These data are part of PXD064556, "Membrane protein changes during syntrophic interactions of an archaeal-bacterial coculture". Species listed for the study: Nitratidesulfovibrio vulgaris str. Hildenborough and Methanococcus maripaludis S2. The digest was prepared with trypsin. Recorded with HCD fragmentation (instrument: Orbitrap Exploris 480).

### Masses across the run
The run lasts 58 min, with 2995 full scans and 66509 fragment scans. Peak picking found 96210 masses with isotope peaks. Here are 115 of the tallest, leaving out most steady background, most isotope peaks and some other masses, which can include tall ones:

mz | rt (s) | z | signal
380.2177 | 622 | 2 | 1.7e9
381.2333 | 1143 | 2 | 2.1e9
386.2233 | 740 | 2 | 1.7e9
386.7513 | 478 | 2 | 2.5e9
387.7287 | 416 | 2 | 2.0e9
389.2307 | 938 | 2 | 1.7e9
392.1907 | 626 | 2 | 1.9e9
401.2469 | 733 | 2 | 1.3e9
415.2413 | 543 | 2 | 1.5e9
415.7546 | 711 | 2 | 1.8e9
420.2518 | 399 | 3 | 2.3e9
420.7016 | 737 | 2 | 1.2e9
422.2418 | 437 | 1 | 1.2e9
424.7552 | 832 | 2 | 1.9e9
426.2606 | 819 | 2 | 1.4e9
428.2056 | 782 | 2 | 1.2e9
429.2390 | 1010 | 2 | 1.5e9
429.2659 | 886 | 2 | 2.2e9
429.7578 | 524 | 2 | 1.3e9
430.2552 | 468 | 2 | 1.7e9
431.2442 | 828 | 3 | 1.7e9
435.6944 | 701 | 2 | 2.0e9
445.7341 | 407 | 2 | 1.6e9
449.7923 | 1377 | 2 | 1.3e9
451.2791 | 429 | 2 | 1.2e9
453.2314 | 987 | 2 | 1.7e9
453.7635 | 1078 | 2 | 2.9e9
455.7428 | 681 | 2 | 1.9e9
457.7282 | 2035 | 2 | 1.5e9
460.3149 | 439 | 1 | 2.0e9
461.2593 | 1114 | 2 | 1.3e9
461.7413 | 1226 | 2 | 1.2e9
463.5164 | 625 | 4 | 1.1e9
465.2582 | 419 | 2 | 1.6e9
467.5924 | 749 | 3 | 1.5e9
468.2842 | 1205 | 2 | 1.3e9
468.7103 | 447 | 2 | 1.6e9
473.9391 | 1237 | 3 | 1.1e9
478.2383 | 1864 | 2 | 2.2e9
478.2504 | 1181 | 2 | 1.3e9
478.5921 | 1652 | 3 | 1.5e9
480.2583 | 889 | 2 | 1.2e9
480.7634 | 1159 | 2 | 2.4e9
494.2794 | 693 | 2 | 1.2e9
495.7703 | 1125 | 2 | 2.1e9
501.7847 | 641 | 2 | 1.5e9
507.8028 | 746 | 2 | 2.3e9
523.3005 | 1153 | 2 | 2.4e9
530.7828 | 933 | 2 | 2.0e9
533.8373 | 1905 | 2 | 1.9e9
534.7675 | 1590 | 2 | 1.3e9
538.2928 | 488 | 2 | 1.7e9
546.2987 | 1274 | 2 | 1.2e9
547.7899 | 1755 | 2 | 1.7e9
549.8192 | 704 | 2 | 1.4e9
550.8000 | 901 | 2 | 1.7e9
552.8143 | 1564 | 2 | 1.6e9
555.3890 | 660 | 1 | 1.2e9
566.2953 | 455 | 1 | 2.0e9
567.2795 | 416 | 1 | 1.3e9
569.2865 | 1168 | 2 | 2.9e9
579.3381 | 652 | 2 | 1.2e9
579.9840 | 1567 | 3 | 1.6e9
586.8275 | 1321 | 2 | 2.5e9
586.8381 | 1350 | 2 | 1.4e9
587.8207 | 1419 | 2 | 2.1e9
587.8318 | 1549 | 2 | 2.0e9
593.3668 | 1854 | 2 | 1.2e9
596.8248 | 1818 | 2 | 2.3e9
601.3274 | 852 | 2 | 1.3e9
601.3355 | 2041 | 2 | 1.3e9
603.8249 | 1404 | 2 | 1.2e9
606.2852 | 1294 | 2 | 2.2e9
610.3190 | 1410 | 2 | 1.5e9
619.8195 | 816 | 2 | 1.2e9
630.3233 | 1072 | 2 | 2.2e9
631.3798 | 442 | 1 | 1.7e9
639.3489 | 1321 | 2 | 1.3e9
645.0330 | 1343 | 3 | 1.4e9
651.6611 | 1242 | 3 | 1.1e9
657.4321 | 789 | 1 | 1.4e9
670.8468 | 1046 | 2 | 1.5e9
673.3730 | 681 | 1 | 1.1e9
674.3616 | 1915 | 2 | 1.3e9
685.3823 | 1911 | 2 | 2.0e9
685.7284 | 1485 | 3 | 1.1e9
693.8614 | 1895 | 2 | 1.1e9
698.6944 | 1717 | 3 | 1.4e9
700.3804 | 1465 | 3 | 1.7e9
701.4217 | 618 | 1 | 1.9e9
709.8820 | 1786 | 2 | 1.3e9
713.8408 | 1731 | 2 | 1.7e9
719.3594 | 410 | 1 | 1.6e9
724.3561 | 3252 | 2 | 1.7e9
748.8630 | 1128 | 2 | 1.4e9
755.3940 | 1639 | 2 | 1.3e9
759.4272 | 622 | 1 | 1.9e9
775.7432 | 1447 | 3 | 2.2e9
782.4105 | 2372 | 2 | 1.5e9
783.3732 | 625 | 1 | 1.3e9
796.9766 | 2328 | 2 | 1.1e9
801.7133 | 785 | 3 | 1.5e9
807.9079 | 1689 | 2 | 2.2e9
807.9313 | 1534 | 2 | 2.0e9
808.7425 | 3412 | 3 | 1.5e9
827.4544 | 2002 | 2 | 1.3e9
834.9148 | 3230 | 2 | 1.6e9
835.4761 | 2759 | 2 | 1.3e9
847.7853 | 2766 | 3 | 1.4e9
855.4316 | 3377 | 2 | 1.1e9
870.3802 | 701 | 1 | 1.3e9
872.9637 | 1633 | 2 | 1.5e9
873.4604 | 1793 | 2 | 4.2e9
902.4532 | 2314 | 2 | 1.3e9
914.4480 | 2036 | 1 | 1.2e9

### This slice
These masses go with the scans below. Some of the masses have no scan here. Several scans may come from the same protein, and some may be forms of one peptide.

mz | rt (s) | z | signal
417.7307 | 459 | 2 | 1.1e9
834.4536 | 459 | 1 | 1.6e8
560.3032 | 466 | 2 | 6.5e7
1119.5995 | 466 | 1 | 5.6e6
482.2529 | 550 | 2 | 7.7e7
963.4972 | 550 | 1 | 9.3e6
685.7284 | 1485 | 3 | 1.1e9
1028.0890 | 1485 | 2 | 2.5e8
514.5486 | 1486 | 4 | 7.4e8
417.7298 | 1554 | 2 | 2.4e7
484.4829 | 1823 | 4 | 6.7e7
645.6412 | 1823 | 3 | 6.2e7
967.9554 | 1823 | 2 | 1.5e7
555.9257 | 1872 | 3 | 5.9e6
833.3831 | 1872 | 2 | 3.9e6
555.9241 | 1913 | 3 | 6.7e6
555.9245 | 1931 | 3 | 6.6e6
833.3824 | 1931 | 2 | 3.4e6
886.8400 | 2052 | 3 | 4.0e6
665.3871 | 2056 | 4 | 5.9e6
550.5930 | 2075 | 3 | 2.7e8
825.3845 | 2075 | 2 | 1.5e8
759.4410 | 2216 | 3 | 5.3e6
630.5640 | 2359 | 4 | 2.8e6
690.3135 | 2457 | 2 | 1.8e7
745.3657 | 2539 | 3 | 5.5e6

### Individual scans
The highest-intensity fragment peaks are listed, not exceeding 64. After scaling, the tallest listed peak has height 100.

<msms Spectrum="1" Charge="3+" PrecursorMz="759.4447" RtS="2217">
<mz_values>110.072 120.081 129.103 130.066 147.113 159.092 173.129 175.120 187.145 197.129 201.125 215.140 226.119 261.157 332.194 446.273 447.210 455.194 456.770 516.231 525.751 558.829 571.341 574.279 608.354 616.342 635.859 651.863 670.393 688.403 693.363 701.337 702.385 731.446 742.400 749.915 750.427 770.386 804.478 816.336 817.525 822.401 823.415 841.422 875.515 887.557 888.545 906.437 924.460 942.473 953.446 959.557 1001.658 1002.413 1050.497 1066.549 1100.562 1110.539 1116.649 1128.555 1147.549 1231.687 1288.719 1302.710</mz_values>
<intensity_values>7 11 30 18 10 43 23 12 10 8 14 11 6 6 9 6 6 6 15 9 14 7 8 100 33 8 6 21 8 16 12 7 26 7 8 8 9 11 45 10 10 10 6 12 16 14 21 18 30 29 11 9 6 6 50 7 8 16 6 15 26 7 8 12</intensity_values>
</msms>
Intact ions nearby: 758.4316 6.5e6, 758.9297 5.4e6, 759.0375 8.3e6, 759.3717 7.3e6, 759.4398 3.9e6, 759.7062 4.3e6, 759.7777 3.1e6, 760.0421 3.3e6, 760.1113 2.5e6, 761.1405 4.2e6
Interpretation: LSFQKLLEVTEIAPVPQHVK 0.90
From: Sulfite reductase, dissimilatory-type subunit alpha (dsvA, P45574, Nitratidesulfovibrio vulgaris)
Fragment assignments: 804.48 y7; 608.35 y5; 129.10 y1-H2O; 173.13 a2; 875.52 y8; 201.13 b2; 120.08 imm. F; 147.11 y1; 959.56 b8; 1288.72 b11; 571.34 b10-H2O²⁺; 110.07 imm. H; 635.86 b11-H2O²⁺
Probable co-eluting peptide: TVVFAHDATWPPMEFVDANK [z=3] - 261.16 y2; 332.19 y3; 693.36 y6; 770.39 b7; 822.40 y7; 841.42 b8; 942.47 b9; 953.45 y8; 1050.50 y9; 1128.56 b10; 1147.55 y10

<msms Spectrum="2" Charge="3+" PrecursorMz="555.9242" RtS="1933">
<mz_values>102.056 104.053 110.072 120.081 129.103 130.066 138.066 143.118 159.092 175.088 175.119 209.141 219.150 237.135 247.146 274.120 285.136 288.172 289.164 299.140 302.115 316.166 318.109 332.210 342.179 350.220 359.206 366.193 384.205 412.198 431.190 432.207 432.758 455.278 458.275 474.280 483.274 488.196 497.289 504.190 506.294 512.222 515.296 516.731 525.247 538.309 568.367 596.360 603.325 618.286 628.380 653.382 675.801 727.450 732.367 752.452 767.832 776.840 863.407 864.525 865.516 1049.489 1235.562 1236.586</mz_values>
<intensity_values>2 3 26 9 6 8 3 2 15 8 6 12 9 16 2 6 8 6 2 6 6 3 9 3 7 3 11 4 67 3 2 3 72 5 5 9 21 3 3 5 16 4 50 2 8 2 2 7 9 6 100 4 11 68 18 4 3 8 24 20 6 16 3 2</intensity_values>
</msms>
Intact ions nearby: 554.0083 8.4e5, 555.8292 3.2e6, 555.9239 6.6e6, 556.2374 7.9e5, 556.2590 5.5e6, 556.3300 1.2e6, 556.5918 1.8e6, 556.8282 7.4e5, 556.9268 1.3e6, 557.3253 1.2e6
Interpretation: IW(+15.99)DWWMEEGKNR 0.99
From: Sulfite reductase, dissimilatory-type subunit alpha (dsvA, P45574, Nitratidesulfovibrio vulgaris)
Fragment assignments: 863.41 y7; 732.37 y6; 1049.49 y8; 159.09 imm. W; 675.80 y10²⁺; 603.33 y5; 474.28 y4; 776.84 y11²⁺; 525.25 y8²⁺; 175.12 y1; 618.29 y9²⁺; 288.17 a2; 504.19 internal-W(+15.99)DW; 432.21 y7²⁺; 488.20 internal-DWW; 316.17 b2; 1235.56 y9; 104.05 imm. M; 767.83 y11-H2O²⁺; 516.73 y8-NH3²⁺; 289.16 y2; 431.19 b3; 102.06 imm. E

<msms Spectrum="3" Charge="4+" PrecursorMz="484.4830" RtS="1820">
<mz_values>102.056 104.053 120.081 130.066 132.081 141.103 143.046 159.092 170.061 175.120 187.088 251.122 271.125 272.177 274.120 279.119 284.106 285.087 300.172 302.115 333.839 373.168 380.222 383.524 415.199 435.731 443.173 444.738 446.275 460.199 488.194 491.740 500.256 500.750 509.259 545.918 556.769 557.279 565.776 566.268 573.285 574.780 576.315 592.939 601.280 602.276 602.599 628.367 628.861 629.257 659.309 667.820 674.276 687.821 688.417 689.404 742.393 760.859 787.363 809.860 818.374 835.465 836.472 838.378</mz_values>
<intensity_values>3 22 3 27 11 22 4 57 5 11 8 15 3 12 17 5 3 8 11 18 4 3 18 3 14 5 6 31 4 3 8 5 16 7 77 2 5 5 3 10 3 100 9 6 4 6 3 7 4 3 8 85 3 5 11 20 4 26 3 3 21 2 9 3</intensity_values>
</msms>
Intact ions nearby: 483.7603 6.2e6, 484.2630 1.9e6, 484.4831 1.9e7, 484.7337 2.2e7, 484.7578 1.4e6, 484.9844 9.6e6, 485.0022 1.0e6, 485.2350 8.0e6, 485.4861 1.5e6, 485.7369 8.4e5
Interpretation: IWDWWMEEGKNRER 0.99
From: Sulfite reductase, dissimilatory-type subunit alpha (dsvA, P45574, Nitratidesulfovibrio vulgaris)
Fragment assignments: 574.78 y9²⁺; 667.82 y10²⁺; 509.26 y8²⁺; 159.09 imm. W; 444.74 y7²⁺; 760.86 y11²⁺; 104.05 imm. M; 818.37 y12²⁺; 302.12 internal-WD; 274.12 internal-WD-CO; 500.26 y8-H2O²⁺; 415.20 b3; 272.18 a2; 175.12 y1; 300.17 b2; 566.27 y9-NH3²⁺; 488.19 internal-WDW; 659.31 y10-NH3²⁺; 500.75 y8-NH3²⁺; 557.28 y4-NH3; 435.73 y7-H2O²⁺; 601.28 b4; 742.39 y6-NH3; 102.06 imm. E; 373.17 internal-WW; 383.52 y9³⁺; 787.36 b5; 674.28 internal-WDWW; 565.78 y9-H2O²⁺; 809.86 y12-NH3²⁺; 573.29 a4; 545.92 y12³⁺

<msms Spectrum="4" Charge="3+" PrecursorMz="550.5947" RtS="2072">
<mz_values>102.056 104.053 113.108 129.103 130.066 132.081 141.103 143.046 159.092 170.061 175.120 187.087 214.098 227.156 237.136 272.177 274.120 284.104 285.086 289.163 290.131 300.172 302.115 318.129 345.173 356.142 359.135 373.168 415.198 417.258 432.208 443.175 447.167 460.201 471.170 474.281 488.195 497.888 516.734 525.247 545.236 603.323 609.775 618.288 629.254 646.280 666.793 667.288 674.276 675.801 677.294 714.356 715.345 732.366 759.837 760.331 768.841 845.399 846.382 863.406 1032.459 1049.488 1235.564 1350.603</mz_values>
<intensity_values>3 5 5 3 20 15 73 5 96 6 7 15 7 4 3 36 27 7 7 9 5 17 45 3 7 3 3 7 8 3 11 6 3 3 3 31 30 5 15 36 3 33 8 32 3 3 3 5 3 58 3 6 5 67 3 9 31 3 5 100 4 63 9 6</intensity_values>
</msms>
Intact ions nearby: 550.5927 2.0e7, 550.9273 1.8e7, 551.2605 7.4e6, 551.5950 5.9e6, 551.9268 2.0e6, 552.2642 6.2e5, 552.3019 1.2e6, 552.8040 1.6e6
Against scan 2, the neutral mass is about 15.99 Da lighter. Recurring here: scan 2's y6, y7, y7²⁺, y8, y8²⁺, y9, y9²⁺ and y10²⁺. Moved by the same mass, divided by the ion's charge: scan 2's b2 to 300.17, b3 to 415.20, y11²⁺ to 768.84.
Interpretation: IWDWWMEEGKNR 0.99
From: Sulfite reductase, dissimilatory-type subunit alpha (dsvA, P45574, Nitratidesulfovibrio vulgaris)
Fragment assignments: 863.41 y7; 159.09 imm. W; 732.37 y6; 1049.49 y8; 675.80 y10²⁺; 302.12 internal-WD; 525.25 y8²⁺; 272.18 a2; 603.32 y5; 618.29 y9²⁺; 474.28 y4; 768.84 y11²⁺; 488.20 internal-WDW; 274.12 internal-WD-CO; 300.17 b2; 516.73 y8-NH3²⁺; 432.21 y7²⁺; 760.33 y11-NH3²⁺; 1235.56 y9; 289.16 y2; 415.20 b3; 609.78 y9-NH3²⁺; 373.17 internal-WW; 175.12 y1; 345.17 internal-WW-CO; 714.36 y6-H2O; 1350.60 y10; 667.29 y10-NH3²⁺; 104.05 imm. M; 290.13 internal-WM-CO; 846.38 y7-NH3; 715.35 y6-NH3; 1032.46 y8-NH3; 102.06 imm. E; 674.28 internal-WDWW; 318.13 internal-WM; 417.26 y3; 845.40 y7-H2O; 759.84 y11-H2O²⁺; 666.79 y10-H2O²⁺

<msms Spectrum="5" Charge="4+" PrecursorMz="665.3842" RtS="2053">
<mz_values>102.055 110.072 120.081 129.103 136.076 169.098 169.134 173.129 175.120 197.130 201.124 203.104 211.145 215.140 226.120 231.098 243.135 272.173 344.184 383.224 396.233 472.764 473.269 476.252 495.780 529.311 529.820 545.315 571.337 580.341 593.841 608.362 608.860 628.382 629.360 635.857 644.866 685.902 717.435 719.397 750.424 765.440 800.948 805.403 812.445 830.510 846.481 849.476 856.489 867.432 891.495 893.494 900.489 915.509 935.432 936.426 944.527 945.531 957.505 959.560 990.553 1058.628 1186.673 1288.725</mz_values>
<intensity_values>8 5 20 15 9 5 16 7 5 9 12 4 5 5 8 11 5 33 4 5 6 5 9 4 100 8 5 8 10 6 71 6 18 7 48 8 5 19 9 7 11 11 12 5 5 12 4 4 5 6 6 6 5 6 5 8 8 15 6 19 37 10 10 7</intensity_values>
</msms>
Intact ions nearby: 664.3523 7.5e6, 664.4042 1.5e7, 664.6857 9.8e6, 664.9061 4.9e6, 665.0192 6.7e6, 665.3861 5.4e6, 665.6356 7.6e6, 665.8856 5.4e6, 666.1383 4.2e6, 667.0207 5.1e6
Against scan 1, the neutral mass is about 382.20 Da heavier. The peaks in common include scan 1's b2, b8 and b11. Shifted by that mass: that scan's y1 to 529.31 (y4 here), y5 to 990.55 (y8 here), y7 to 1186.67 (y10 here).
Interpretation: LSFQKLLEVTEIAPVPQHVKEPR 0.99
From: Sulfite reductase, dissimilatory-type subunit alpha (dsvA, P45574, Nitratidesulfovibrio vulgaris)
Fragment assignments: 495.78 y8²⁺; 593.84 y10²⁺; 629.36 y11²⁺; 990.55 y8; 272.17 y2; 120.08 imm. F; 685.90 y12²⁺; 959.56 b8; 169.13 internal-PV-CO; 830.51 b7; 800.95 y14²⁺; 201.12 b2; 750.42 y13²⁺; 765.44 y6; 231.10 internal-TE; 1058.63 b9; 571.34 b10-H2O²⁺; 1186.67 y10; 717.44 b6; 197.13 internal-PV; 102.06 imm. E; 635.86 b11-H2O²⁺; 545.32 y9²⁺; 226.12 internal-PQ; 529.31 y4; 1288.73 b11; 173.13 a2; 628.38 y5; 893.49 y7; 580.34 b10²⁺; 396.23 y10³⁺; 169.10 internal-AP; 110.07 imm. H; 529.82 b9²⁺; 383.22 y6²⁺; 175.12 y1; 644.87 b11²⁺; 243.14 internal-LE; 215.14 internal-LE-CO; 344.18 internal-TEI; 476.25 b4; 203.10 internal-TE-CO

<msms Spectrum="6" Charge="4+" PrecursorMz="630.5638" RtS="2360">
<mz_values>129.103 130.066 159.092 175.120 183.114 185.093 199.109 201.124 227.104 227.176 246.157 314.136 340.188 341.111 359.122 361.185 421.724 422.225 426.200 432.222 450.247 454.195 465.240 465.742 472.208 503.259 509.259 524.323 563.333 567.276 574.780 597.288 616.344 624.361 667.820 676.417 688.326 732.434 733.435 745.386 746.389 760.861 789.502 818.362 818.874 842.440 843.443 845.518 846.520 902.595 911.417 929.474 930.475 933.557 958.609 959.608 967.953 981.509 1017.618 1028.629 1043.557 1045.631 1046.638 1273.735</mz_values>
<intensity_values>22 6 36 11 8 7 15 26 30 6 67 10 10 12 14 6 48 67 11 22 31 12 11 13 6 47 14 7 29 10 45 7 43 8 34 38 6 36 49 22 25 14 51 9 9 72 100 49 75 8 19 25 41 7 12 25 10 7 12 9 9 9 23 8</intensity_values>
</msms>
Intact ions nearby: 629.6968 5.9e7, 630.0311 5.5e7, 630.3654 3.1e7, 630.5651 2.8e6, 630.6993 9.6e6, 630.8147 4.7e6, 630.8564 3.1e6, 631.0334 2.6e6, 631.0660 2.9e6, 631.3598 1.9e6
Against scan 3, this peptide measures about 584.32 Da heavier. Recurring here: scan 3's y1, y8²⁺, y9²⁺, y10²⁺ and y11²⁺.
Interpretation: EVVEKIWDWWMEEGKNRER 0.99
From: Sulfite reductase, dissimilatory-type subunit alpha (dsvA, P45574, Nitratidesulfovibrio vulgaris)
Fragment assignments: 574.78 y9²⁺; 159.09 imm. W; 667.82 y10²⁺; 201.12 a2; 911.42 y13²⁺; 509.26 y8²⁺; 760.86 y11²⁺; 175.12 y1; 967.95 y14²⁺; 981.51 b8-H2O
Probable co-eluting peptide: KFETLLLLSPELAADAR [z=3] - 246.16 y2; 361.19 y3; 432.22 y4; 503.26 y5; 616.34 y6; 732.43 b6; 745.39 y7; 842.44 y8; 845.52 b7; 929.47 y9; 1045.63 b9

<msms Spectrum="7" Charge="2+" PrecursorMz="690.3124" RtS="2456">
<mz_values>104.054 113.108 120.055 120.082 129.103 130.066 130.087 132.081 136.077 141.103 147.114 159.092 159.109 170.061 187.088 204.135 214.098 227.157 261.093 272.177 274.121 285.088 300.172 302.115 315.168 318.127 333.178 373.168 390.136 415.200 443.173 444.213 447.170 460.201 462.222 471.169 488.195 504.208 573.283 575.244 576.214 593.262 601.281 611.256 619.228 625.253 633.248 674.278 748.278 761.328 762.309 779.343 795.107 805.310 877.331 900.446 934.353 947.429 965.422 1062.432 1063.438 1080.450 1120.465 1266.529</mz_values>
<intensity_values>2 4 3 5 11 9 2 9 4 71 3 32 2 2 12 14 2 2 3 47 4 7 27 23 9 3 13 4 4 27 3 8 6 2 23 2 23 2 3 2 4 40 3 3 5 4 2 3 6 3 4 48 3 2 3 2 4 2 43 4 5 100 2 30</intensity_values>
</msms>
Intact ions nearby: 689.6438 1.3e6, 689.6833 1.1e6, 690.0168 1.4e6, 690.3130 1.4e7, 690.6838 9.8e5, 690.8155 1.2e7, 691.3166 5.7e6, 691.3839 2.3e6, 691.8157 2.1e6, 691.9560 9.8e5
Relative to scan 4, this peptide measures about 270.15 Da lighter. Recurring here: that scan's b2 and b3. Shifted by that mass: that scan's y4 to 204.14 (y2 here), y5 to 333.18 (y3 here), y6 to 462.22 (y4 here), y7 to 593.26 (y5 here), y8 to 779.34 (y6 here).
Interpretation: IWDWWMEEGK 0.99
From: Sulfite reductase, dissimilatory-type subunit alpha (dsvA, P45574, Nitratidesulfovibrio vulgaris)
Fragment assignments: 1080.45 y8; 779.34 y6; 272.18 a2; 965.42 y7; 593.26 y5; 159.09 imm. W; 1266.53 y9; 300.17 b2; 415.20 b3; 488.20 internal-WDW; 462.22 y4; 302.12 internal-WD; 204.14 y2; 333.18 y3; 129.10 y1-H2O; 315.17 y3-H2O; 444.21 y4-H2O; 447.17 internal-WME; 1063.44 y8-H2O+i; 1062.43 y8-H2O; 576.21 internal-WMEE; 373.17 internal-WW; 390.14 internal-MEE; 625.25 y9-NH3²⁺; 274.12 internal-WD-CO; 762.31 y6-NH3; 261.09 internal-ME; 318.13 internal-WM; 674.28 internal-WDWW; 601.28 b4; 147.11 y1; 761.33 y6-H2O; 573.28 a4; 633.25 internal-WWME; 130.09 y1-NH3; 104.05 imm. M; 504.21 internal-WWM

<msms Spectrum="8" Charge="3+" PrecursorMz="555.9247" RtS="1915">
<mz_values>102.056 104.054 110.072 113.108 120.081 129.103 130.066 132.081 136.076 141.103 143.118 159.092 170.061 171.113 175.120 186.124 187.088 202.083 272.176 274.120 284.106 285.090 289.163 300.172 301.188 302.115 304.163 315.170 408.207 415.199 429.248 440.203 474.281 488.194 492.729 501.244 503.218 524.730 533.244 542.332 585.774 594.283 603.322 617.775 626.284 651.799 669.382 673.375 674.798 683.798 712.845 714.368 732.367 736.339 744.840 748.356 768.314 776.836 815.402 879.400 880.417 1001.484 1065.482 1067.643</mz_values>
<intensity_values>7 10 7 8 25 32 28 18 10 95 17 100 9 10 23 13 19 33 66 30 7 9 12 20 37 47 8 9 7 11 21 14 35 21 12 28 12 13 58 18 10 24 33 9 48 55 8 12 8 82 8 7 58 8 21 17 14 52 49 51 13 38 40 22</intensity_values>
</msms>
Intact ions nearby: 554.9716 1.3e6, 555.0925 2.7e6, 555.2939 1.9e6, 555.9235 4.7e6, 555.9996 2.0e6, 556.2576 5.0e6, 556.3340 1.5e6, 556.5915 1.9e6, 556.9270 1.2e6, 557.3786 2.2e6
Same precursor as scan 2 and at about the same time. A modification may sit on another residue here, which would move the fragments between the two sites. Shared peaks include scan 2's y1, y2, y4, y5, y6 and y11²⁺.
Interpretation: IWDWWM(+15.99)EEGKNR 0.99
From: Sulfite reductase, dissimilatory-type subunit alpha (dsvA, P45574, Nitratidesulfovibrio vulgaris)
Fragment assignments: 159.09 imm. W; 683.80 y10²⁺; 272.18 a2; 732.37 y6; 533.24 y8²⁺; 651.80 y10-CH4SO²⁺; 776.84 y11²⁺; 879.40 y7; 815.40 y7-CH4SO; 626.28 y9²⁺; 302.12 internal-WD; 1065.48 y8; 1001.48 y8-CH4SO; 474.28 y4; 603.32 y5; 274.12 internal-WD-CO; 501.24 y8-CH4SO²⁺; 594.28 y9-CH4SO²⁺; 175.12 y1; 744.84 y11-CH4SO²⁺; 488.19 internal-WDW; 300.17 b2; 440.20 y7²⁺; 186.12 internal-GK; 524.73 y8-NH3²⁺; 289.16 y2; 415.20 b3; 104.05 imm. M; 617.78 y9-NH3²⁺; 315.17 internal-EGK; 674.80 y10-H2O²⁺; 408.21 y7-CH4SO²⁺; 102.06 imm. E

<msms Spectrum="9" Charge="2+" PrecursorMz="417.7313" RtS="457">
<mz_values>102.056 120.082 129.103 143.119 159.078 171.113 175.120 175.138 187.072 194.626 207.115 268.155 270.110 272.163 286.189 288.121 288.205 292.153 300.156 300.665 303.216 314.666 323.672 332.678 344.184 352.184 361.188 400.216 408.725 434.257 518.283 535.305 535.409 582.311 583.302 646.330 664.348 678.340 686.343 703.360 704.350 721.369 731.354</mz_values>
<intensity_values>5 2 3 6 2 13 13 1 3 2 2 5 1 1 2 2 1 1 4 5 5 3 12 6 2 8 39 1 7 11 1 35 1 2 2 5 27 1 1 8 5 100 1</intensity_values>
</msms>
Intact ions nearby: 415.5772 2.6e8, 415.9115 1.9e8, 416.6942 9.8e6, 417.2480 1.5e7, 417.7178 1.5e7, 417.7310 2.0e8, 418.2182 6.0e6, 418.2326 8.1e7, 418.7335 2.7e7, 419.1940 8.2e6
Interpretation: LGETMKR 0.99
From: Sulfite reductase, dissimilatory-type subunit alpha (dsvA, P45574, Nitratidesulfovibrio vulgaris)
Fragment assignments: 721.37 y6; 361.19 y6²⁺; 535.31 y4; 664.35 y5; 175.12 y1; 171.11 b2; 323.67 y5-H2O²⁺; 434.26 y3; 703.36 y6-H2O; 352.18 y6-H2O²⁺; 408.73 precursor-H2O²⁺; 332.68 y5²⁺; 143.12 a2; 268.16 y4²⁺; 102.06 imm. E; 303.22 y2; 300.16 b3; 187.07 internal-GE; 159.08 internal-GE-CO; 288.12 internal-GET; 286.19 y2-NH3; 270.11 internal-GET-H2O; 518.28 y4-NH3; 272.16 a3

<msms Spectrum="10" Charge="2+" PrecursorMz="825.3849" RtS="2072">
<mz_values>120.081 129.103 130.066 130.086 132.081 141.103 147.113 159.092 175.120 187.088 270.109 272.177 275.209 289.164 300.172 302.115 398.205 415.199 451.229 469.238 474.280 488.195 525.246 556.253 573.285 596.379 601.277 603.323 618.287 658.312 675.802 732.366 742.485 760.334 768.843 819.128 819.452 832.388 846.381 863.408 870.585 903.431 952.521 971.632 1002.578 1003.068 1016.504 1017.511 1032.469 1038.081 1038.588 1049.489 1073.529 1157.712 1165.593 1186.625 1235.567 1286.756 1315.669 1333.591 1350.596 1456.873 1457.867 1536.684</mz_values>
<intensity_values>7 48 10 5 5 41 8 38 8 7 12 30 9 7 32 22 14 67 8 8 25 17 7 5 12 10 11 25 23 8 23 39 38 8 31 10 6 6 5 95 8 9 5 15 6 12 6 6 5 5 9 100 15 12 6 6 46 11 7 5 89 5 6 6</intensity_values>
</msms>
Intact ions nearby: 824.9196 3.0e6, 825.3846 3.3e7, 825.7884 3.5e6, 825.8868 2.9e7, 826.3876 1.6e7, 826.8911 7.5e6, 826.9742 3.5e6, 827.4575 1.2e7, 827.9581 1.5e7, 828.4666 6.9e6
The same neutral mass as scan 4, at another charge and at about the same time. Shared peaks include scan 4's y7, y8, y8²⁺, y9, y9²⁺, y10, y10²⁺ and y11²⁺.
Interpretation: IWDWWMEEGKNR 0.99
From: Sulfite reductase, dissimilatory-type subunit alpha (dsvA, P45574, Nitratidesulfovibrio vulgaris)
Fragment assignments: 1049.49 y8; 863.41 y7; 1350.60 y10; 415.20 b3; 1235.57 y9; 732.37 y6; 159.09 imm. W; 300.17 b2; 768.84 y11²⁺; 272.18 a2; 474.28 y4; 603.32 y5; 675.80 y10²⁺; 618.29 y9²⁺; 302.12 internal-WD; 488.20 internal-WDW; 573.29 a4; 601.28 b4; 175.12 y1; 760.33 y11-NH3²⁺; 525.25 y8²⁺; 289.16 y2; 1536.68 y11; 846.38 y7-NH3; 1032.47 y8-NH3

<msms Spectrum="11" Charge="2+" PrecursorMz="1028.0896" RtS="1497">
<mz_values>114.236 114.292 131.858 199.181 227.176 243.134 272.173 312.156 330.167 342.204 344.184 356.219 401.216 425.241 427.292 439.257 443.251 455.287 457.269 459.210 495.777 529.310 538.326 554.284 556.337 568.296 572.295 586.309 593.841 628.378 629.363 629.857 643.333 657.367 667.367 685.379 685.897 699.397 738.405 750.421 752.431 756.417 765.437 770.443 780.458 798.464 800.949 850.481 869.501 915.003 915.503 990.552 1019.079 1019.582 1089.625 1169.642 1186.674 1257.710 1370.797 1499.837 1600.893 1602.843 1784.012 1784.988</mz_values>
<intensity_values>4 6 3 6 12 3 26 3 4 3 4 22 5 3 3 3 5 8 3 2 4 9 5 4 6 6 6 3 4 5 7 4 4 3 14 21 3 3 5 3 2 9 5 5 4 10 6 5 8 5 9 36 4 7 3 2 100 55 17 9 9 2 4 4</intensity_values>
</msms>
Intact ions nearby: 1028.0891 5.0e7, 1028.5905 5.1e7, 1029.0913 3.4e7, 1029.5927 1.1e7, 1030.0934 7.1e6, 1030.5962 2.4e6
Against scan 5, the neutral mass is about 603.34 Da lighter. Recurring here: scan 5's y6, y8, y10, y10²⁺, y11²⁺, y12²⁺, y13²⁺ and y14²⁺. Moved by the same mass: that scan's b8 to 356.22 (b3 here), b9 to 455.29 (b4 here), b11 to 685.38 (b6 here).
Interpretation: LLEVTEIAPVPQHVKEPR 0.99
From: Sulfite reductase, dissimilatory-type subunit alpha (dsvA, P45574, Nitratidesulfovibrio vulgaris)
Fragment assignments: 1186.67 y10; 1257.71 y11; 990.55 y8; 272.17 y2; 356.22 b3; 685.38 b6; 1370.80 y12; 667.37 b6-H2O; 227.18 b2; 798.46 b7; 1600.89 y14; 1499.84 y13; 529.31 y4; 915.50 y16²⁺+i; 455.29 b4; 869.50 b8; 1019.58 precursor-NH3²⁺; 629.36 y11²⁺; 556.34 b5; 199.18 a2; 800.95 y14²⁺; 915.00 y16²⁺; 628.38 y5; 850.48 y15²⁺; 401.22 y3; 765.44 y6; 538.33 b5-H2O; 443.25 internal-LEVT; 344.18 internal-TEI; 593.84 y10²⁺; 330.17 internal-EVT; 780.46 b7-H2O; 1019.08 precursor-H2O²⁺; 1784.01 b16; 685.90 y12²⁺; 312.16 internal-EVT-H2O; 750.42 y13²⁺; 342.20 internal-LEV; 243.13 internal-LE; 1089.63 y9; 427.29 a4; 459.21 internal-EVTE; 1169.64 y10-NH3

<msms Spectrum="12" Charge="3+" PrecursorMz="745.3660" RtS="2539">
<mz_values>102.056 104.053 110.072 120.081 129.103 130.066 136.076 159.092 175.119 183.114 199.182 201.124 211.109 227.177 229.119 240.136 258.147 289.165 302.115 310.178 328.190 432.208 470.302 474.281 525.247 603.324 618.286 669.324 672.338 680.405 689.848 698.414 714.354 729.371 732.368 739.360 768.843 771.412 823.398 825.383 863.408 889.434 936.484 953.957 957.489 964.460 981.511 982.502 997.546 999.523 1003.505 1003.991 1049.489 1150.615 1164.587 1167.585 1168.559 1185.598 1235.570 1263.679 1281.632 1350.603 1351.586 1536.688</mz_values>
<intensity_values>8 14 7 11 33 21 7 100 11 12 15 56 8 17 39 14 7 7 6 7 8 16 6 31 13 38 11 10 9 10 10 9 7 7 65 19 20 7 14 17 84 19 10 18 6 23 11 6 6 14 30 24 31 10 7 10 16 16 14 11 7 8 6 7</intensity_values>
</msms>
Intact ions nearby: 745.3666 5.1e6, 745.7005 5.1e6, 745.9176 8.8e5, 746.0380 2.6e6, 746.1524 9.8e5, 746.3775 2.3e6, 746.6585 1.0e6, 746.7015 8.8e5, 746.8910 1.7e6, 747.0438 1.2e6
Against scan 6, the neutral mass is about 285.15 Da lighter. Recurring here: that scan's y1. Moved by the same mass, divided by the ion's charge: scan 6's y9²⁺ to 432.21 (y7²⁺ here), y10²⁺ to 525.25 (y8²⁺ here), y11²⁺ to 618.29 (y9²⁺ here), y13²⁺ to 768.84 (y11²⁺ here), y14²⁺ to 825.38 (y12²⁺ here).
Interpretation: EVVEKIWDWWMEEGKNR 0.99
From: Sulfite reductase, dissimilatory-type subunit alpha (dsvA, P45574, Nitratidesulfovibrio vulgaris)
Fragment assignments: 159.09 imm. W; 863.41 y7; 732.37 y6; 201.12 a2; 229.12 b2; 603.32 y5; 474.28 y4; 1049.49 y8; 964.46 b15-H2O²⁺; 768.84 y11²⁺; 739.36 precursor-H2O³⁺; 889.43 y13²⁺; 953.96 y14²⁺; 825.38 y12²⁺; 432.21 y7²⁺; 1185.60 b9; 104.05 imm. M; 999.52 b8; 1235.57 y9; 240.14 internal-EK-H2O; 525.25 y8²⁺; 618.29 y9²⁺; 175.12 y1; 981.51 b8-H2O; 669.32 y15³⁺; 1167.59 b9-H2O; 680.41 b6-H2O; 698.41 b6; 1350.60 y10; 328.19 b3; 102.06 a1; 211.11 b2-H2O; 1536.69 y11; 714.35 y6-H2O; 258.15 internal-EK; 289.17 y2; 310.18 b3-H2O; 982.50 b8-NH3; 302.12 internal-WD; 470.30 internal-VEKI

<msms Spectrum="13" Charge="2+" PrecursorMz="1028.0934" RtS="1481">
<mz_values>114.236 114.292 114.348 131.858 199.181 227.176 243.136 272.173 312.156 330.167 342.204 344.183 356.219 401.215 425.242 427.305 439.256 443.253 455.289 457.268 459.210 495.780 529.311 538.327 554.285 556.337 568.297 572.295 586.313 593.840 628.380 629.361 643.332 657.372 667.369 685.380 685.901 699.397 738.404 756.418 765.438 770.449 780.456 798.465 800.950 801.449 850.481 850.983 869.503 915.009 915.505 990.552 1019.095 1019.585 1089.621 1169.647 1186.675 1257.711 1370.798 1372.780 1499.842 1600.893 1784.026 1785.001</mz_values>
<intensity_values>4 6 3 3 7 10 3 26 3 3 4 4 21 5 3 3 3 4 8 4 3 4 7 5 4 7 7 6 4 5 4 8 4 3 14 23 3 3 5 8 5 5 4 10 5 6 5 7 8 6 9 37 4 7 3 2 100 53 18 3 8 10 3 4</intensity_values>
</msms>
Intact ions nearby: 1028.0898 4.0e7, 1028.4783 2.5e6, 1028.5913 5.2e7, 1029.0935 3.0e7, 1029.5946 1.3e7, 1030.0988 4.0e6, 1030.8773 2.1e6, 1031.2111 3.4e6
Same precursor as scan 11 and at about the same time. Shared peaks include scan 11's y11²⁺, y12, y12²⁺, y13, y14, y14²⁺, y15²⁺ and y16²⁺.
Interpretation: LLEVTEIAPVPQHVKEPR 0.99
From: Sulfite reductase, dissimilatory-type subunit alpha (dsvA, P45574, Nitratidesulfovibrio vulgaris)
Fragment assignments: 1186.68 y10; 1257.71 y11; 990.55 y8; 272.17 y2; 685.38 b6; 356.22 b3; 1370.80 y12; 667.37 b6-H2O; 227.18 b2; 1600.89 y14; 798.47 b7; 915.51 y16²⁺+i; 455.29 b4; 1499.84 y13; 629.36 y11²⁺; 869.50 b8; 529.31 y4; 556.34 b5; 199.18 a2; 850.98 y15²⁺+i; 801.45 y14²⁺+i; 915.01 y16²⁺; 800.95 y14²⁺; 593.84 y10²⁺; 765.44 y6; 538.33 b5-H2O; 850.48 y15²⁺; 401.22 y3; 628.38 y5; 780.46 b7-H2O; 344.18 internal-TEI; 443.25 internal-LEVT; 342.20 internal-LEV; 312.16 internal-EVT-H2O; 459.21 internal-EVTE; 243.14 internal-LE; 685.90 y12²⁺; 1089.62 y9; 330.17 internal-EVT; 1169.65 y10-NH3

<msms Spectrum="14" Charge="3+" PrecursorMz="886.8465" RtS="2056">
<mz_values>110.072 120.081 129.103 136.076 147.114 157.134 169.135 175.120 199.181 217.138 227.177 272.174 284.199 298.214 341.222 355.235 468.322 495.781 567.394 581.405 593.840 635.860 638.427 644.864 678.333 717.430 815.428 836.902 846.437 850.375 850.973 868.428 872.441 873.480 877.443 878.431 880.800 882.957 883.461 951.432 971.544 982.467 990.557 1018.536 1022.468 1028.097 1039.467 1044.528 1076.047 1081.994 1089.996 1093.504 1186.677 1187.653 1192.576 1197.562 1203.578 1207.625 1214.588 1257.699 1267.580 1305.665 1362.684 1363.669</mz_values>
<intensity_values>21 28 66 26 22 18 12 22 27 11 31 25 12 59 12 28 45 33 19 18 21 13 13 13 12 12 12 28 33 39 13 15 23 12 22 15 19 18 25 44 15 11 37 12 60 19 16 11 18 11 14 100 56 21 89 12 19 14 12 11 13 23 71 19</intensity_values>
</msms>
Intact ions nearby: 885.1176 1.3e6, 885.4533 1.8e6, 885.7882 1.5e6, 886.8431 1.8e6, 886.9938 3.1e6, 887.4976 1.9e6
Same neutral mass as scan 5, in a different charge state and at about the same time. Recurring here: scan 5's b6, b11²⁺, y1, y2, y8, y8²⁺, y10 and y10²⁺.
Interpretation: LSFQKLLEVTEIAPVPQHVKEPR 0.90
From: Sulfite reductase, dissimilatory-type subunit alpha (dsvA, P45574, Nitratidesulfovibrio vulgaris)
Fragment assignments: 1186.68 y10; 990.56 y8; 495.78 y8²⁺; 120.08 imm. F; 272.17 y2; 175.12 y1; 110.07 imm. H; 593.84 y10²⁺; 1028.10 y18²⁺; 971.54 y17²⁺; 635.86 b11-H2O²⁺; 644.86 b11²⁺; 717.43 b6; 1257.70 y11

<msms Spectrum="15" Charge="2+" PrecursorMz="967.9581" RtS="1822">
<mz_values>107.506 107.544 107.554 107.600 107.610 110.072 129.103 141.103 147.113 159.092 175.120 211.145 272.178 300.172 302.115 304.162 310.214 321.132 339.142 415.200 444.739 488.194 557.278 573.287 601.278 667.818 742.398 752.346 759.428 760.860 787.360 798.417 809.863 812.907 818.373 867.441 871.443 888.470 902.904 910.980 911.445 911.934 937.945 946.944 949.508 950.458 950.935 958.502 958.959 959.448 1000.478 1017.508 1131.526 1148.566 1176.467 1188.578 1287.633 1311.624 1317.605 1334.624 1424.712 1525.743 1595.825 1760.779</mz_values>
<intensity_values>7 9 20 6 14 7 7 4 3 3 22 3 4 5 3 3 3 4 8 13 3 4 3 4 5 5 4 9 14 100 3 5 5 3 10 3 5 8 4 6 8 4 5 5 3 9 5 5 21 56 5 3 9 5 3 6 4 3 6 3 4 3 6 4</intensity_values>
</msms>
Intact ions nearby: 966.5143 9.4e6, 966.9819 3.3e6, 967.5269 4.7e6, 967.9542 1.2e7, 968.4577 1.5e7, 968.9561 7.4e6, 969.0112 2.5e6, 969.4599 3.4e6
Same neutral mass as scan 3, at another charge and at about the same time. Recurring here: that scan's b3, b4, b5, y1, y7²⁺, y10²⁺, y11²⁺ and y12²⁺.
Interpretation: IWDWWMEEGKNRER 0.99
From: Sulfite reductase, dissimilatory-type subunit alpha (dsvA, P45574, Nitratidesulfovibrio vulgaris)
Fragment assignments: 760.86 y11²⁺; 959.45 precursor-NH3²⁺; 175.12 y1; 958.96 precursor-H2O²⁺; 759.43 y6; 415.20 b3; 818.37 y12²⁺; 752.35 y11-NH3²⁺; 1131.53 y9-NH3; 888.47 y7; 1317.61 y10-NH3; 667.82 y10²⁺; 809.86 y12-NH3²⁺; 300.17 b2; 601.28 b4; 1000.48 y8-NH3; 871.44 y7-NH3; 902.90 y13-NH3²⁺; 272.18 a2; 742.40 y6-NH3; 1760.78 b13; 488.19 internal-WDW; 573.29 a4; 159.09 imm. W; 1334.62 y10; 1017.51 y8; 302.12 internal-WD; 787.36 b5; 557.28 y4-NH3; 304.16 y2; 444.74 y7²⁺

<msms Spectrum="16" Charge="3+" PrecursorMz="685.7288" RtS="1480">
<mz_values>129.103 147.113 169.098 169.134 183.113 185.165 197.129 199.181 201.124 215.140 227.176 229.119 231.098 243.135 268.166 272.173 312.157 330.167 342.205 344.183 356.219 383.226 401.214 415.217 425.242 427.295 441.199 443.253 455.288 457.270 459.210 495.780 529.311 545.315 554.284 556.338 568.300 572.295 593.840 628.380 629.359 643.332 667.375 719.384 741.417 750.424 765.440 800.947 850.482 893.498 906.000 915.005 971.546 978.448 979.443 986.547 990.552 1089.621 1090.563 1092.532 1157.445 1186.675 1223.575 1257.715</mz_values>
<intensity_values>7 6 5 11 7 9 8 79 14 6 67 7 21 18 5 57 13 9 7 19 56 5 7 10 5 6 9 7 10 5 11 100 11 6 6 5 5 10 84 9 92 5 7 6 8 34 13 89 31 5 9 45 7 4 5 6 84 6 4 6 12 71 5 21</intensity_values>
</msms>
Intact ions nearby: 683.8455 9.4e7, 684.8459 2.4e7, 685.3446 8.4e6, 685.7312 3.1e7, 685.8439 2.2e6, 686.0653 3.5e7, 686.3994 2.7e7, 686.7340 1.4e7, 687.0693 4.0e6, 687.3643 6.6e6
The same neutral mass as scan 11, at another charge and at about the same time. Shared peaks include that scan's y10, y10²⁺, y11, y11²⁺, y13²⁺, y14²⁺, y15²⁺ and y16²⁺.
Interpretation: LLEVTEIAPVPQHVKEPR 0.99
From: Sulfite reductase, dissimilatory-type subunit alpha (dsvA, P45574, Nitratidesulfovibrio vulgaris)
Fragment assignments: 495.78 y8²⁺; 629.36 y11²⁺; 800.95 y14²⁺; 990.55 y8; 593.84 y10²⁺; 199.18 a2; 1186.68 y10; 227.18 b2; 272.17 y2; 356.22 b3; 915.01 y16²⁺; 750.42 y13²⁺; 850.48 y15²⁺; 1257.72 y11; 231.10 internal-TE; 344.18 internal-TEI; 243.14 internal-LE; 201.12 internal-VT; 765.44 y6; 312.16 internal-EVT-H2O; 459.21 internal-EVTE; 529.31 y4; 169.13 internal-PV-CO; 455.29 b4; 628.38 y5; 330.17 internal-EVT; 906.00 y16-H2O²⁺; 741.42 y13-H2O²⁺; 197.13 internal-PV; 183.11 internal-VT-H2O; 342.21 internal-LEV; 667.38 b6-H2O; 401.21 y3; 443.25 internal-LEVT; 229.12 internal-EV; 971.55 y17²⁺; 545.32 y9²⁺; 427.30 a4; 215.14 internal-LE-CO; 1089.62 y9; 719.38 internal-PQHVKE; 169.10 internal-AP; 383.23 y6²⁺; 893.50 y7; 556.34 b5; 268.17 internal-APV

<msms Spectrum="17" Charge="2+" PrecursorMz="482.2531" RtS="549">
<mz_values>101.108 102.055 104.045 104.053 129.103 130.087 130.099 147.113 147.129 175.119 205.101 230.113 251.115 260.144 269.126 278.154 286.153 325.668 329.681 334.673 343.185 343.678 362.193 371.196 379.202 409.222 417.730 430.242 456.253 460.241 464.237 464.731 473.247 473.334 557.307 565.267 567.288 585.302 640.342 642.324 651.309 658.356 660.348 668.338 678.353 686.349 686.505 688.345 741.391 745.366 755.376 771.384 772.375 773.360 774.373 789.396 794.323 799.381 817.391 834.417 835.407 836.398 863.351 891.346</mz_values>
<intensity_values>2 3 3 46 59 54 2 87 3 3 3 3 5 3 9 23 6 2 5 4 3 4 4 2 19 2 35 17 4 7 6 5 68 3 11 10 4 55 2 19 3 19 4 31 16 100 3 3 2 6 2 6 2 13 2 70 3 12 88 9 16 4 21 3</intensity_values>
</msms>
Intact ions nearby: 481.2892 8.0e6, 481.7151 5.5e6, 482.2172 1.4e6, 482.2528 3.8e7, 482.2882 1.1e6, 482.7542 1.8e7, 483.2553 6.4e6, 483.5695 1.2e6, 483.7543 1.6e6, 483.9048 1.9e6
Interpretation: ERLGETMK 0.99
From: Sulfite reductase, dissimilatory-type subunit alpha (dsvA, P45574, Nitratidesulfovibrio vulgaris)
Fragment assignments: 686.35 b6; 817.39 b7; 147.11 y1; 789.40 a7; 473.25 precursor-H2O²⁺; 129.10 y1-H2O; 585.30 b5; 130.09 y1-NH3; 104.05 imm. M; 417.73 y7²⁺; 668.34 b6-H2O; 278.15 y2; 379.20 y3; 658.36 a6; 678.35 y6; 799.38 b7-H2O; 557.31 a5; 565.27 y5; 269.13 b2-NH3; 286.15 b2; 456.25 b4; 343.68 b6²⁺; 334.67 b6-H2O²⁺; 567.29 b5-H2O; 102.06 a1; 260.14 y2-H2O; 101.11 imm. K

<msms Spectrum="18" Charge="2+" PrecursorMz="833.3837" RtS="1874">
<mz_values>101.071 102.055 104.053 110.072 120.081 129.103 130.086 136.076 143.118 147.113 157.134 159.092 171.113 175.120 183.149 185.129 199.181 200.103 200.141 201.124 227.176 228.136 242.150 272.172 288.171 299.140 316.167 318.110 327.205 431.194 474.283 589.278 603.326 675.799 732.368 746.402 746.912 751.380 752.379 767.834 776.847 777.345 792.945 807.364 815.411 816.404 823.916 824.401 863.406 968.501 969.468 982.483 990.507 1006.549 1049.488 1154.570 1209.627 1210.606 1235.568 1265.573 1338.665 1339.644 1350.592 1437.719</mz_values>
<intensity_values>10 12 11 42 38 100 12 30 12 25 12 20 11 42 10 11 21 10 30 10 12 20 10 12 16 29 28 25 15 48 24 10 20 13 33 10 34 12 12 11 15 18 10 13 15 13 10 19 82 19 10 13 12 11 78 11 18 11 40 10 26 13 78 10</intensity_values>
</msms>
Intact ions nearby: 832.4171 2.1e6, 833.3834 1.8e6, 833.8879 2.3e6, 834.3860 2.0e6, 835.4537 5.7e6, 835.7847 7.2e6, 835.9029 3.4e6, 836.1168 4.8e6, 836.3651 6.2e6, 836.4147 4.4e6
Same neutral mass as scan 8, in a different charge state. A modification may sit on another residue here, which would move the fragments between the two sites. The peaks in common include scan 8's y1, y4, y5, y6 and y11²⁺.
Interpretation: IW(+15.99)DWWMEEGKNR 0.90
From: Sulfite reductase, dissimilatory-type subunit alpha (dsvA, P45574, Nitratidesulfovibrio vulgaris)
Fragment assignments: 863.41 y7; 1350.59 y10; 1049.49 y8; 431.19 b3; 175.12 y1; 1235.57 y9; 732.37 y6; 316.17 b2; 474.28 y4; 159.09 imm. W; 603.33 y5; 777.35 y11²⁺+i; 288.17 a2; 776.85 y11²⁺; 675.80 y10²⁺; 102.06 imm. E; 104.05 imm. M; 767.83 y11-H2O²⁺

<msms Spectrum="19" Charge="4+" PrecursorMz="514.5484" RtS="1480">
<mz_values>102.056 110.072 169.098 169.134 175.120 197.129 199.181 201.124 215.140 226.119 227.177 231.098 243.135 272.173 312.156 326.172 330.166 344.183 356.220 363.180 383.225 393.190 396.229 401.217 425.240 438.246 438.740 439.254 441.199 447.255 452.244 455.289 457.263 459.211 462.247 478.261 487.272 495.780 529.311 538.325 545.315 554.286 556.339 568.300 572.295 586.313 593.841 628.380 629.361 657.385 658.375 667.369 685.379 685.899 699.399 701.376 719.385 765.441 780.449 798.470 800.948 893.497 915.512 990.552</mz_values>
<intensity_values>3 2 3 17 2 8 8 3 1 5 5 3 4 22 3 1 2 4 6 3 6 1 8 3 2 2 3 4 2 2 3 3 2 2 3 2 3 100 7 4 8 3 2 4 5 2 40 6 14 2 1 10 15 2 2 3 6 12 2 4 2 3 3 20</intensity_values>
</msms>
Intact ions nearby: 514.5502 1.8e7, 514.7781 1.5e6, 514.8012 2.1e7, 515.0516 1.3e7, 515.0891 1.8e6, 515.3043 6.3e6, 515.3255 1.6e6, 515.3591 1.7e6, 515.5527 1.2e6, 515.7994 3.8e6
Same neutral mass as scan 16, at another charge and at about the same time. Shared peaks include scan 16's y6²⁺, y7, y8, y8²⁺, y9²⁺, y10²⁺, y11²⁺ and y14²⁺.
Interpretation: LLEVTEIAPVPQHVKEPR 0.99
From: Sulfite reductase, dissimilatory-type subunit alpha (dsvA, P45574, Nitratidesulfovibrio vulgaris)
Fragment assignments: 495.78 y8²⁺; 593.84 y10²⁺; 272.17 y2; 990.55 y8; 169.13 internal-PV-CO; 685.38 b6; 629.36 y11²⁺; 765.44 y6; 667.37 b6-H2O; 545.32 y9²⁺; 199.18 a2; 396.23 y10³⁺; 197.13 internal-PV; 529.31 y4; 628.38 y5; 383.23 y6²⁺; 719.39 internal-PQHVKE; 356.22 b3; 227.18 b2; 226.12 internal-PQ; 798.47 b7; 344.18 internal-TEI; 538.33 b5-H2O; 243.14 internal-LE; 312.16 internal-EVT-H2O; 102.06 imm. E; 231.10 internal-TE; 363.18 internal-PQH; 487.27 y8-NH3²⁺; 201.12 internal-VT; 169.10 internal-AP; 455.29 b4; 401.22 y3; 462.25 internal-VPQH; 893.50 y7; 438.74 y7-NH3²⁺; 657.39 a6; 556.34 b5; 685.90 y12²⁺; 110.07 imm. H; 800.95 y14²⁺; 459.21 internal-EVTE; 447.26 y7²⁺; 330.17 internal-EVT; 175.12 y1; 780.45 b7-H2O; 438.25 y7-H2O²⁺; 326.17 internal-TEI-H2O; 658.38 internal-PVPQHV; 215.14 internal-LE-CO

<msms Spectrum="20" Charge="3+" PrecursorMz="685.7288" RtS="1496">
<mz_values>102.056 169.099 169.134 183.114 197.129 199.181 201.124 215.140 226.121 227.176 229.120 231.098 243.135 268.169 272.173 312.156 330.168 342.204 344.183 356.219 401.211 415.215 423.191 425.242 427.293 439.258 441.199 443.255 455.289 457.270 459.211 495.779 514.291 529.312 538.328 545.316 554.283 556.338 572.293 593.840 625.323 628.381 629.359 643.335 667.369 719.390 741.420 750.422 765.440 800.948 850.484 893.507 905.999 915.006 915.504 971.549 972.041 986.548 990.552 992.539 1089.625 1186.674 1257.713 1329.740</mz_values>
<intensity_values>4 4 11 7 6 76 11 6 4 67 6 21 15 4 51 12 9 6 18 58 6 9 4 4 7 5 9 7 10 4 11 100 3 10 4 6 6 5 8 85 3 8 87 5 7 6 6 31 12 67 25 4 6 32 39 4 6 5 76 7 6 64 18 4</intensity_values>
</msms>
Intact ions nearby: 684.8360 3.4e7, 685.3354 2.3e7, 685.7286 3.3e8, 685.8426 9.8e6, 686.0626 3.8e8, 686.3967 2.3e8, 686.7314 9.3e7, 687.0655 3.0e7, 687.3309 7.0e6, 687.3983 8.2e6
The same precursor as scan 16 and at about the same time. Recurring here: that scan's y10²⁺, y11, y11²⁺, y13²⁺, y14²⁺, y15²⁺, y16²⁺ and y17²⁺.
Interpretation: LLEVTEIAPVPQHVKEPR 0.99
From: Sulfite reductase, dissimilatory-type subunit alpha (dsvA, P45574, Nitratidesulfovibrio vulgaris)
Fragment assignments: 495.78 y8²⁺; 629.36 y11²⁺; 593.84 y10²⁺; 990.55 y8; 199.18 a2; 800.95 y14²⁺; 227.18 b2; 1186.67 y10; 356.22 b3; 272.17 y2; 915.50 y16²⁺+i; 915.01 y16²⁺; 750.42 y13²⁺; 850.48 y15²⁺; 231.10 internal-TE; 344.18 internal-TEI; 1257.71 y11; 243.14 internal-LE; 765.44 y6; 312.16 internal-EVT-H2O; 201.12 internal-VT; 169.13 internal-PV-CO; 459.21 internal-EVTE; 529.31 y4; 455.29 b4; 330.17 internal-EVT; 628.38 y5; 183.11 internal-VT-H2O; 427.29 a4; 667.37 b6-H2O; 443.26 internal-LEVT; 741.42 y13-H2O²⁺; 545.32 y9²⁺; 1089.63 y9; 197.13 internal-PV; 215.14 internal-LE-CO; 906.00 y16-H2O²⁺; 229.12 internal-EV; 719.39 internal-PQHVKE; 342.20 internal-LEV; 556.34 b5; 226.12 internal-PQ; 538.33 b5-H2O; 102.06 imm. E; 169.10 internal-AP; 268.17 internal-APV; 971.55 y17²⁺; 893.51 y7

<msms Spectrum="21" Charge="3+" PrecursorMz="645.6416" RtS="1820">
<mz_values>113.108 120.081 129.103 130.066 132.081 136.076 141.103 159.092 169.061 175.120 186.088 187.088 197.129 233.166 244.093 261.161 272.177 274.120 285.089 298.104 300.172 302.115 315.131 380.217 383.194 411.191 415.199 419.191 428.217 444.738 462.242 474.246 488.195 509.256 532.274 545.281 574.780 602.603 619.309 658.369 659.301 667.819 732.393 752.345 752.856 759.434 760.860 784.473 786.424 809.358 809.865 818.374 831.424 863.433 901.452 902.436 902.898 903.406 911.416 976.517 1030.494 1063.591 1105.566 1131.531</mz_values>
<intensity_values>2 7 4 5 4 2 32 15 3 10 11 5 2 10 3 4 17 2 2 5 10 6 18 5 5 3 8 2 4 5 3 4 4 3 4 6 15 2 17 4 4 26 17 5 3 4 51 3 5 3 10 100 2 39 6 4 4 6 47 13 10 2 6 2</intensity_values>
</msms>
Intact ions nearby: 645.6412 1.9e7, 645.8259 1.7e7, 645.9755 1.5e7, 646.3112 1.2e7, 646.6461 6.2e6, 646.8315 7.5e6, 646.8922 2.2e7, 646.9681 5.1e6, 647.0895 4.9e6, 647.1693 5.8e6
The same neutral mass as scan 3, in a different charge state and at about the same time. The peaks in common include that scan's b3, y1, y7²⁺, y8²⁺, y9²⁺, y10²⁺, y11²⁺ and y12²⁺.
Interpretation: IWDWWMEEGKNRER 0.99
From: Sulfite reductase, dissimilatory-type subunit alpha (dsvA, P45574, Nitratidesulfovibrio vulgaris)
Fragment assignments: 818.37 y12²⁺; 760.86 y11²⁺; 911.42 y13²⁺; 667.82 y10²⁺; 272.18 a2; 159.09 imm. W; 574.78 y9²⁺; 175.12 y1; 809.87 y12-NH3²⁺; 300.17 b2; 415.20 b3; 302.12 internal-WD; 903.41 y13-NH3²⁺+i; 444.74 y7²⁺; 380.22 y6²⁺; 752.35 y11-NH3²⁺; 902.90 y13-NH3²⁺; 659.30 y10-NH3²⁺; 488.20 internal-WDW; 509.26 y8²⁺; 1131.53 y9-NH3; 274.12 internal-WD-CO
Probable co-eluting peptide: ANEIMLSLEDR [z=2] - 186.09 b2; 315.13 b3; 419.19 y3; 428.22 b4; 532.27 y4; 619.31 y5; 732.39 y6; 863.43 y7; 976.52 y8; 1105.57 y9

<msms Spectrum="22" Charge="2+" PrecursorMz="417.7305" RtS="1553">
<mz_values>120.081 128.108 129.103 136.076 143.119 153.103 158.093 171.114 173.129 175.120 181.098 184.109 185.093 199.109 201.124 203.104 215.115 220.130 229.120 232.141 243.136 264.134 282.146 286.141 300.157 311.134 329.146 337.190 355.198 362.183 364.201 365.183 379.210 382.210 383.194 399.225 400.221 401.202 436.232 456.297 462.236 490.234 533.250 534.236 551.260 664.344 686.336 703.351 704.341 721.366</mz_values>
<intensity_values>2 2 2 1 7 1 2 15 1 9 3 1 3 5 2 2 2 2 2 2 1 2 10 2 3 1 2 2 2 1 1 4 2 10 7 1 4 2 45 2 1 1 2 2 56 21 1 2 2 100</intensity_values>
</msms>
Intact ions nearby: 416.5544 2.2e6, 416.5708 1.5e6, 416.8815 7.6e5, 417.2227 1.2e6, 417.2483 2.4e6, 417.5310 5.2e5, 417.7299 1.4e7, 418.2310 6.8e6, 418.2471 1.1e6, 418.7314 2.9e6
The same precursor as scan 9, but 18 min later. Recurring here: scan 9's b2, b3, y1, y5 and y6.
Interpretation: LGETMKR 0.95
From: Sulfite reductase, dissimilatory-type subunit alpha (dsvA, P45574, Nitratidesulfovibrio vulgaris)
Fragment assignments: 721.37 y6; 664.34 y5; 171.11 b2; 282.15 b3-H2O; 175.12 y1; 143.12 a2; 383.19 b4-H2O; 300.16 b3; 158.09 y1-NH3; 704.34 y6-NH3; 401.20 b4; 703.35 y6-H2O; 153.10 b2-H2O; 490.23 internal-ETMK

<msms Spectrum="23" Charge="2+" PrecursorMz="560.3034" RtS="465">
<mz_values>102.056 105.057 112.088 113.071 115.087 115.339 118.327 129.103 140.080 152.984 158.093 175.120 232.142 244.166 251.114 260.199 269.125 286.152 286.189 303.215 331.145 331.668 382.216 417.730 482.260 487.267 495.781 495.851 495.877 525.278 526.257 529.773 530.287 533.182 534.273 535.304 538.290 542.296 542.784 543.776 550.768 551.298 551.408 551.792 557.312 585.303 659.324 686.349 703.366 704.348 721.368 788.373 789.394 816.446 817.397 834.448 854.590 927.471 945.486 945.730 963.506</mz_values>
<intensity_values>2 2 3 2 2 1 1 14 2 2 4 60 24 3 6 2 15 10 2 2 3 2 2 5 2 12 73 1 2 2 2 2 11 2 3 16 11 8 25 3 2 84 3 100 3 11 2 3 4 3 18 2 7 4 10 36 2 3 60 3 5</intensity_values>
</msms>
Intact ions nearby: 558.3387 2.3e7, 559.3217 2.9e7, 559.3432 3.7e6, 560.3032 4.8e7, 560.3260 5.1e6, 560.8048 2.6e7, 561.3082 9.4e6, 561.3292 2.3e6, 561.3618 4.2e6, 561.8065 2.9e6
Compared with scan 17, the neutral mass is about 156.10 Da heavier. Recurring here: that scan's b2, b5, b6 and b7. Shifted by that mass, divided by the ion's charge: scan 17's y1 to 303.22 (y2 here), y3 to 535.30 (y4 here), y5 to 721.37 (y6 here), y6 to 834.45 (y7 here), y7²⁺ to 495.78 (y8²⁺ here).
Interpretation: ERLGETMKR 0.99
From: Sulfite reductase, dissimilatory-type subunit alpha (dsvA, P45574, Nitratidesulfovibrio vulgaris)
Fragment assignments: 551.79 precursor-NH3²⁺; 551.30 precursor-H2O²⁺; 495.78 y8²⁺; 175.12 y1; 945.49 b8; 834.45 y7; 721.37 y6; 535.30 y4; 269.13 b2-NH3; 487.27 y8-NH3²⁺; 585.30 b5; 286.15 b2; 817.40 b7; 789.39 a7; 417.73 y7²⁺; 158.09 y1-NH3; 816.45 y7-H2O; 686.35 b6; 112.09 imm. R-NH3; 927.47 b8-H2O; 704.35 y6-NH3; 286.19 y2-NH3; 303.22 y2; 102.06 a1

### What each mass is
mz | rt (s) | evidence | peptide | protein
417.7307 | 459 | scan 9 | LGETMKR | dsvA
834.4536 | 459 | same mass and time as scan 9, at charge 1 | LGETMKR | dsvA
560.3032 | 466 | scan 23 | ERLGETMKR | dsvA
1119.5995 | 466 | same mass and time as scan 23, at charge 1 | ERLGETMKR | dsvA
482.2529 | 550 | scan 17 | ERLGETMK | dsvA
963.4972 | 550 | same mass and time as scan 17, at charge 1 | ERLGETMK | dsvA
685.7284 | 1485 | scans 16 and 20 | LLEVTEIAPVPQHVKEPR | dsvA
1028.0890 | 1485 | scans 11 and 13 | LLEVTEIAPVPQHVKEPR | dsvA
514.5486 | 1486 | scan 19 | LLEVTEIAPVPQHVKEPR | dsvA
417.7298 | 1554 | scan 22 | LGETMKR | dsvA
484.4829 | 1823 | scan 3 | IWDWWMEEGKNRER | dsvA
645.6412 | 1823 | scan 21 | IWDWWMEEGKNRER | dsvA
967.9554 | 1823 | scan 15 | IWDWWMEEGKNRER | dsvA
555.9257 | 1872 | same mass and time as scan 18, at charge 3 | IW(+15.99)DWWMEEGKNR | dsvA
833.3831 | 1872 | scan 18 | IW(+15.99)DWWMEEGKNR | dsvA
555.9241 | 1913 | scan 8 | IWDWWM(+15.99)EEGKNR | dsvA
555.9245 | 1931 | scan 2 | IW(+15.99)DWWMEEGKNR | dsvA
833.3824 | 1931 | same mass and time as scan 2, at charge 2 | IW(+15.99)DWWMEEGKNR | dsvA
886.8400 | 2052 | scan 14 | LSFQKLLEVTEIAPVPQHVKEPR | dsvA
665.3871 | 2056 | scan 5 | LSFQKLLEVTEIAPVPQHVKEPR | dsvA
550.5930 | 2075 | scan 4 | IWDWWMEEGKNR | dsvA
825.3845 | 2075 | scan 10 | IWDWWMEEGKNR | dsvA
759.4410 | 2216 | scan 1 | LSFQKLLEVTEIAPVPQHVK | dsvA
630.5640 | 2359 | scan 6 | EVVEKIWDWWMEEGKNRER | dsvA
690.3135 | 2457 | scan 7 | IWDWWMEEGK | dsvA
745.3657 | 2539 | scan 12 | EVVEKIWDWWMEEGKNR | dsvA

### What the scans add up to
- Scans 1, 2, 3, 4, 5, 6, 7, 8, 9, 10, 11, 12, 13, 14, 15, 16, 17, 18, 19, 20, 21, 22 and 23: 11 peptides of Sulfite reductase, dissimilatory-type subunit alpha (dsvA, P45574, Nitratidesulfovibrio vulgaris). These scans cover residues 360-408 of its 437 residues.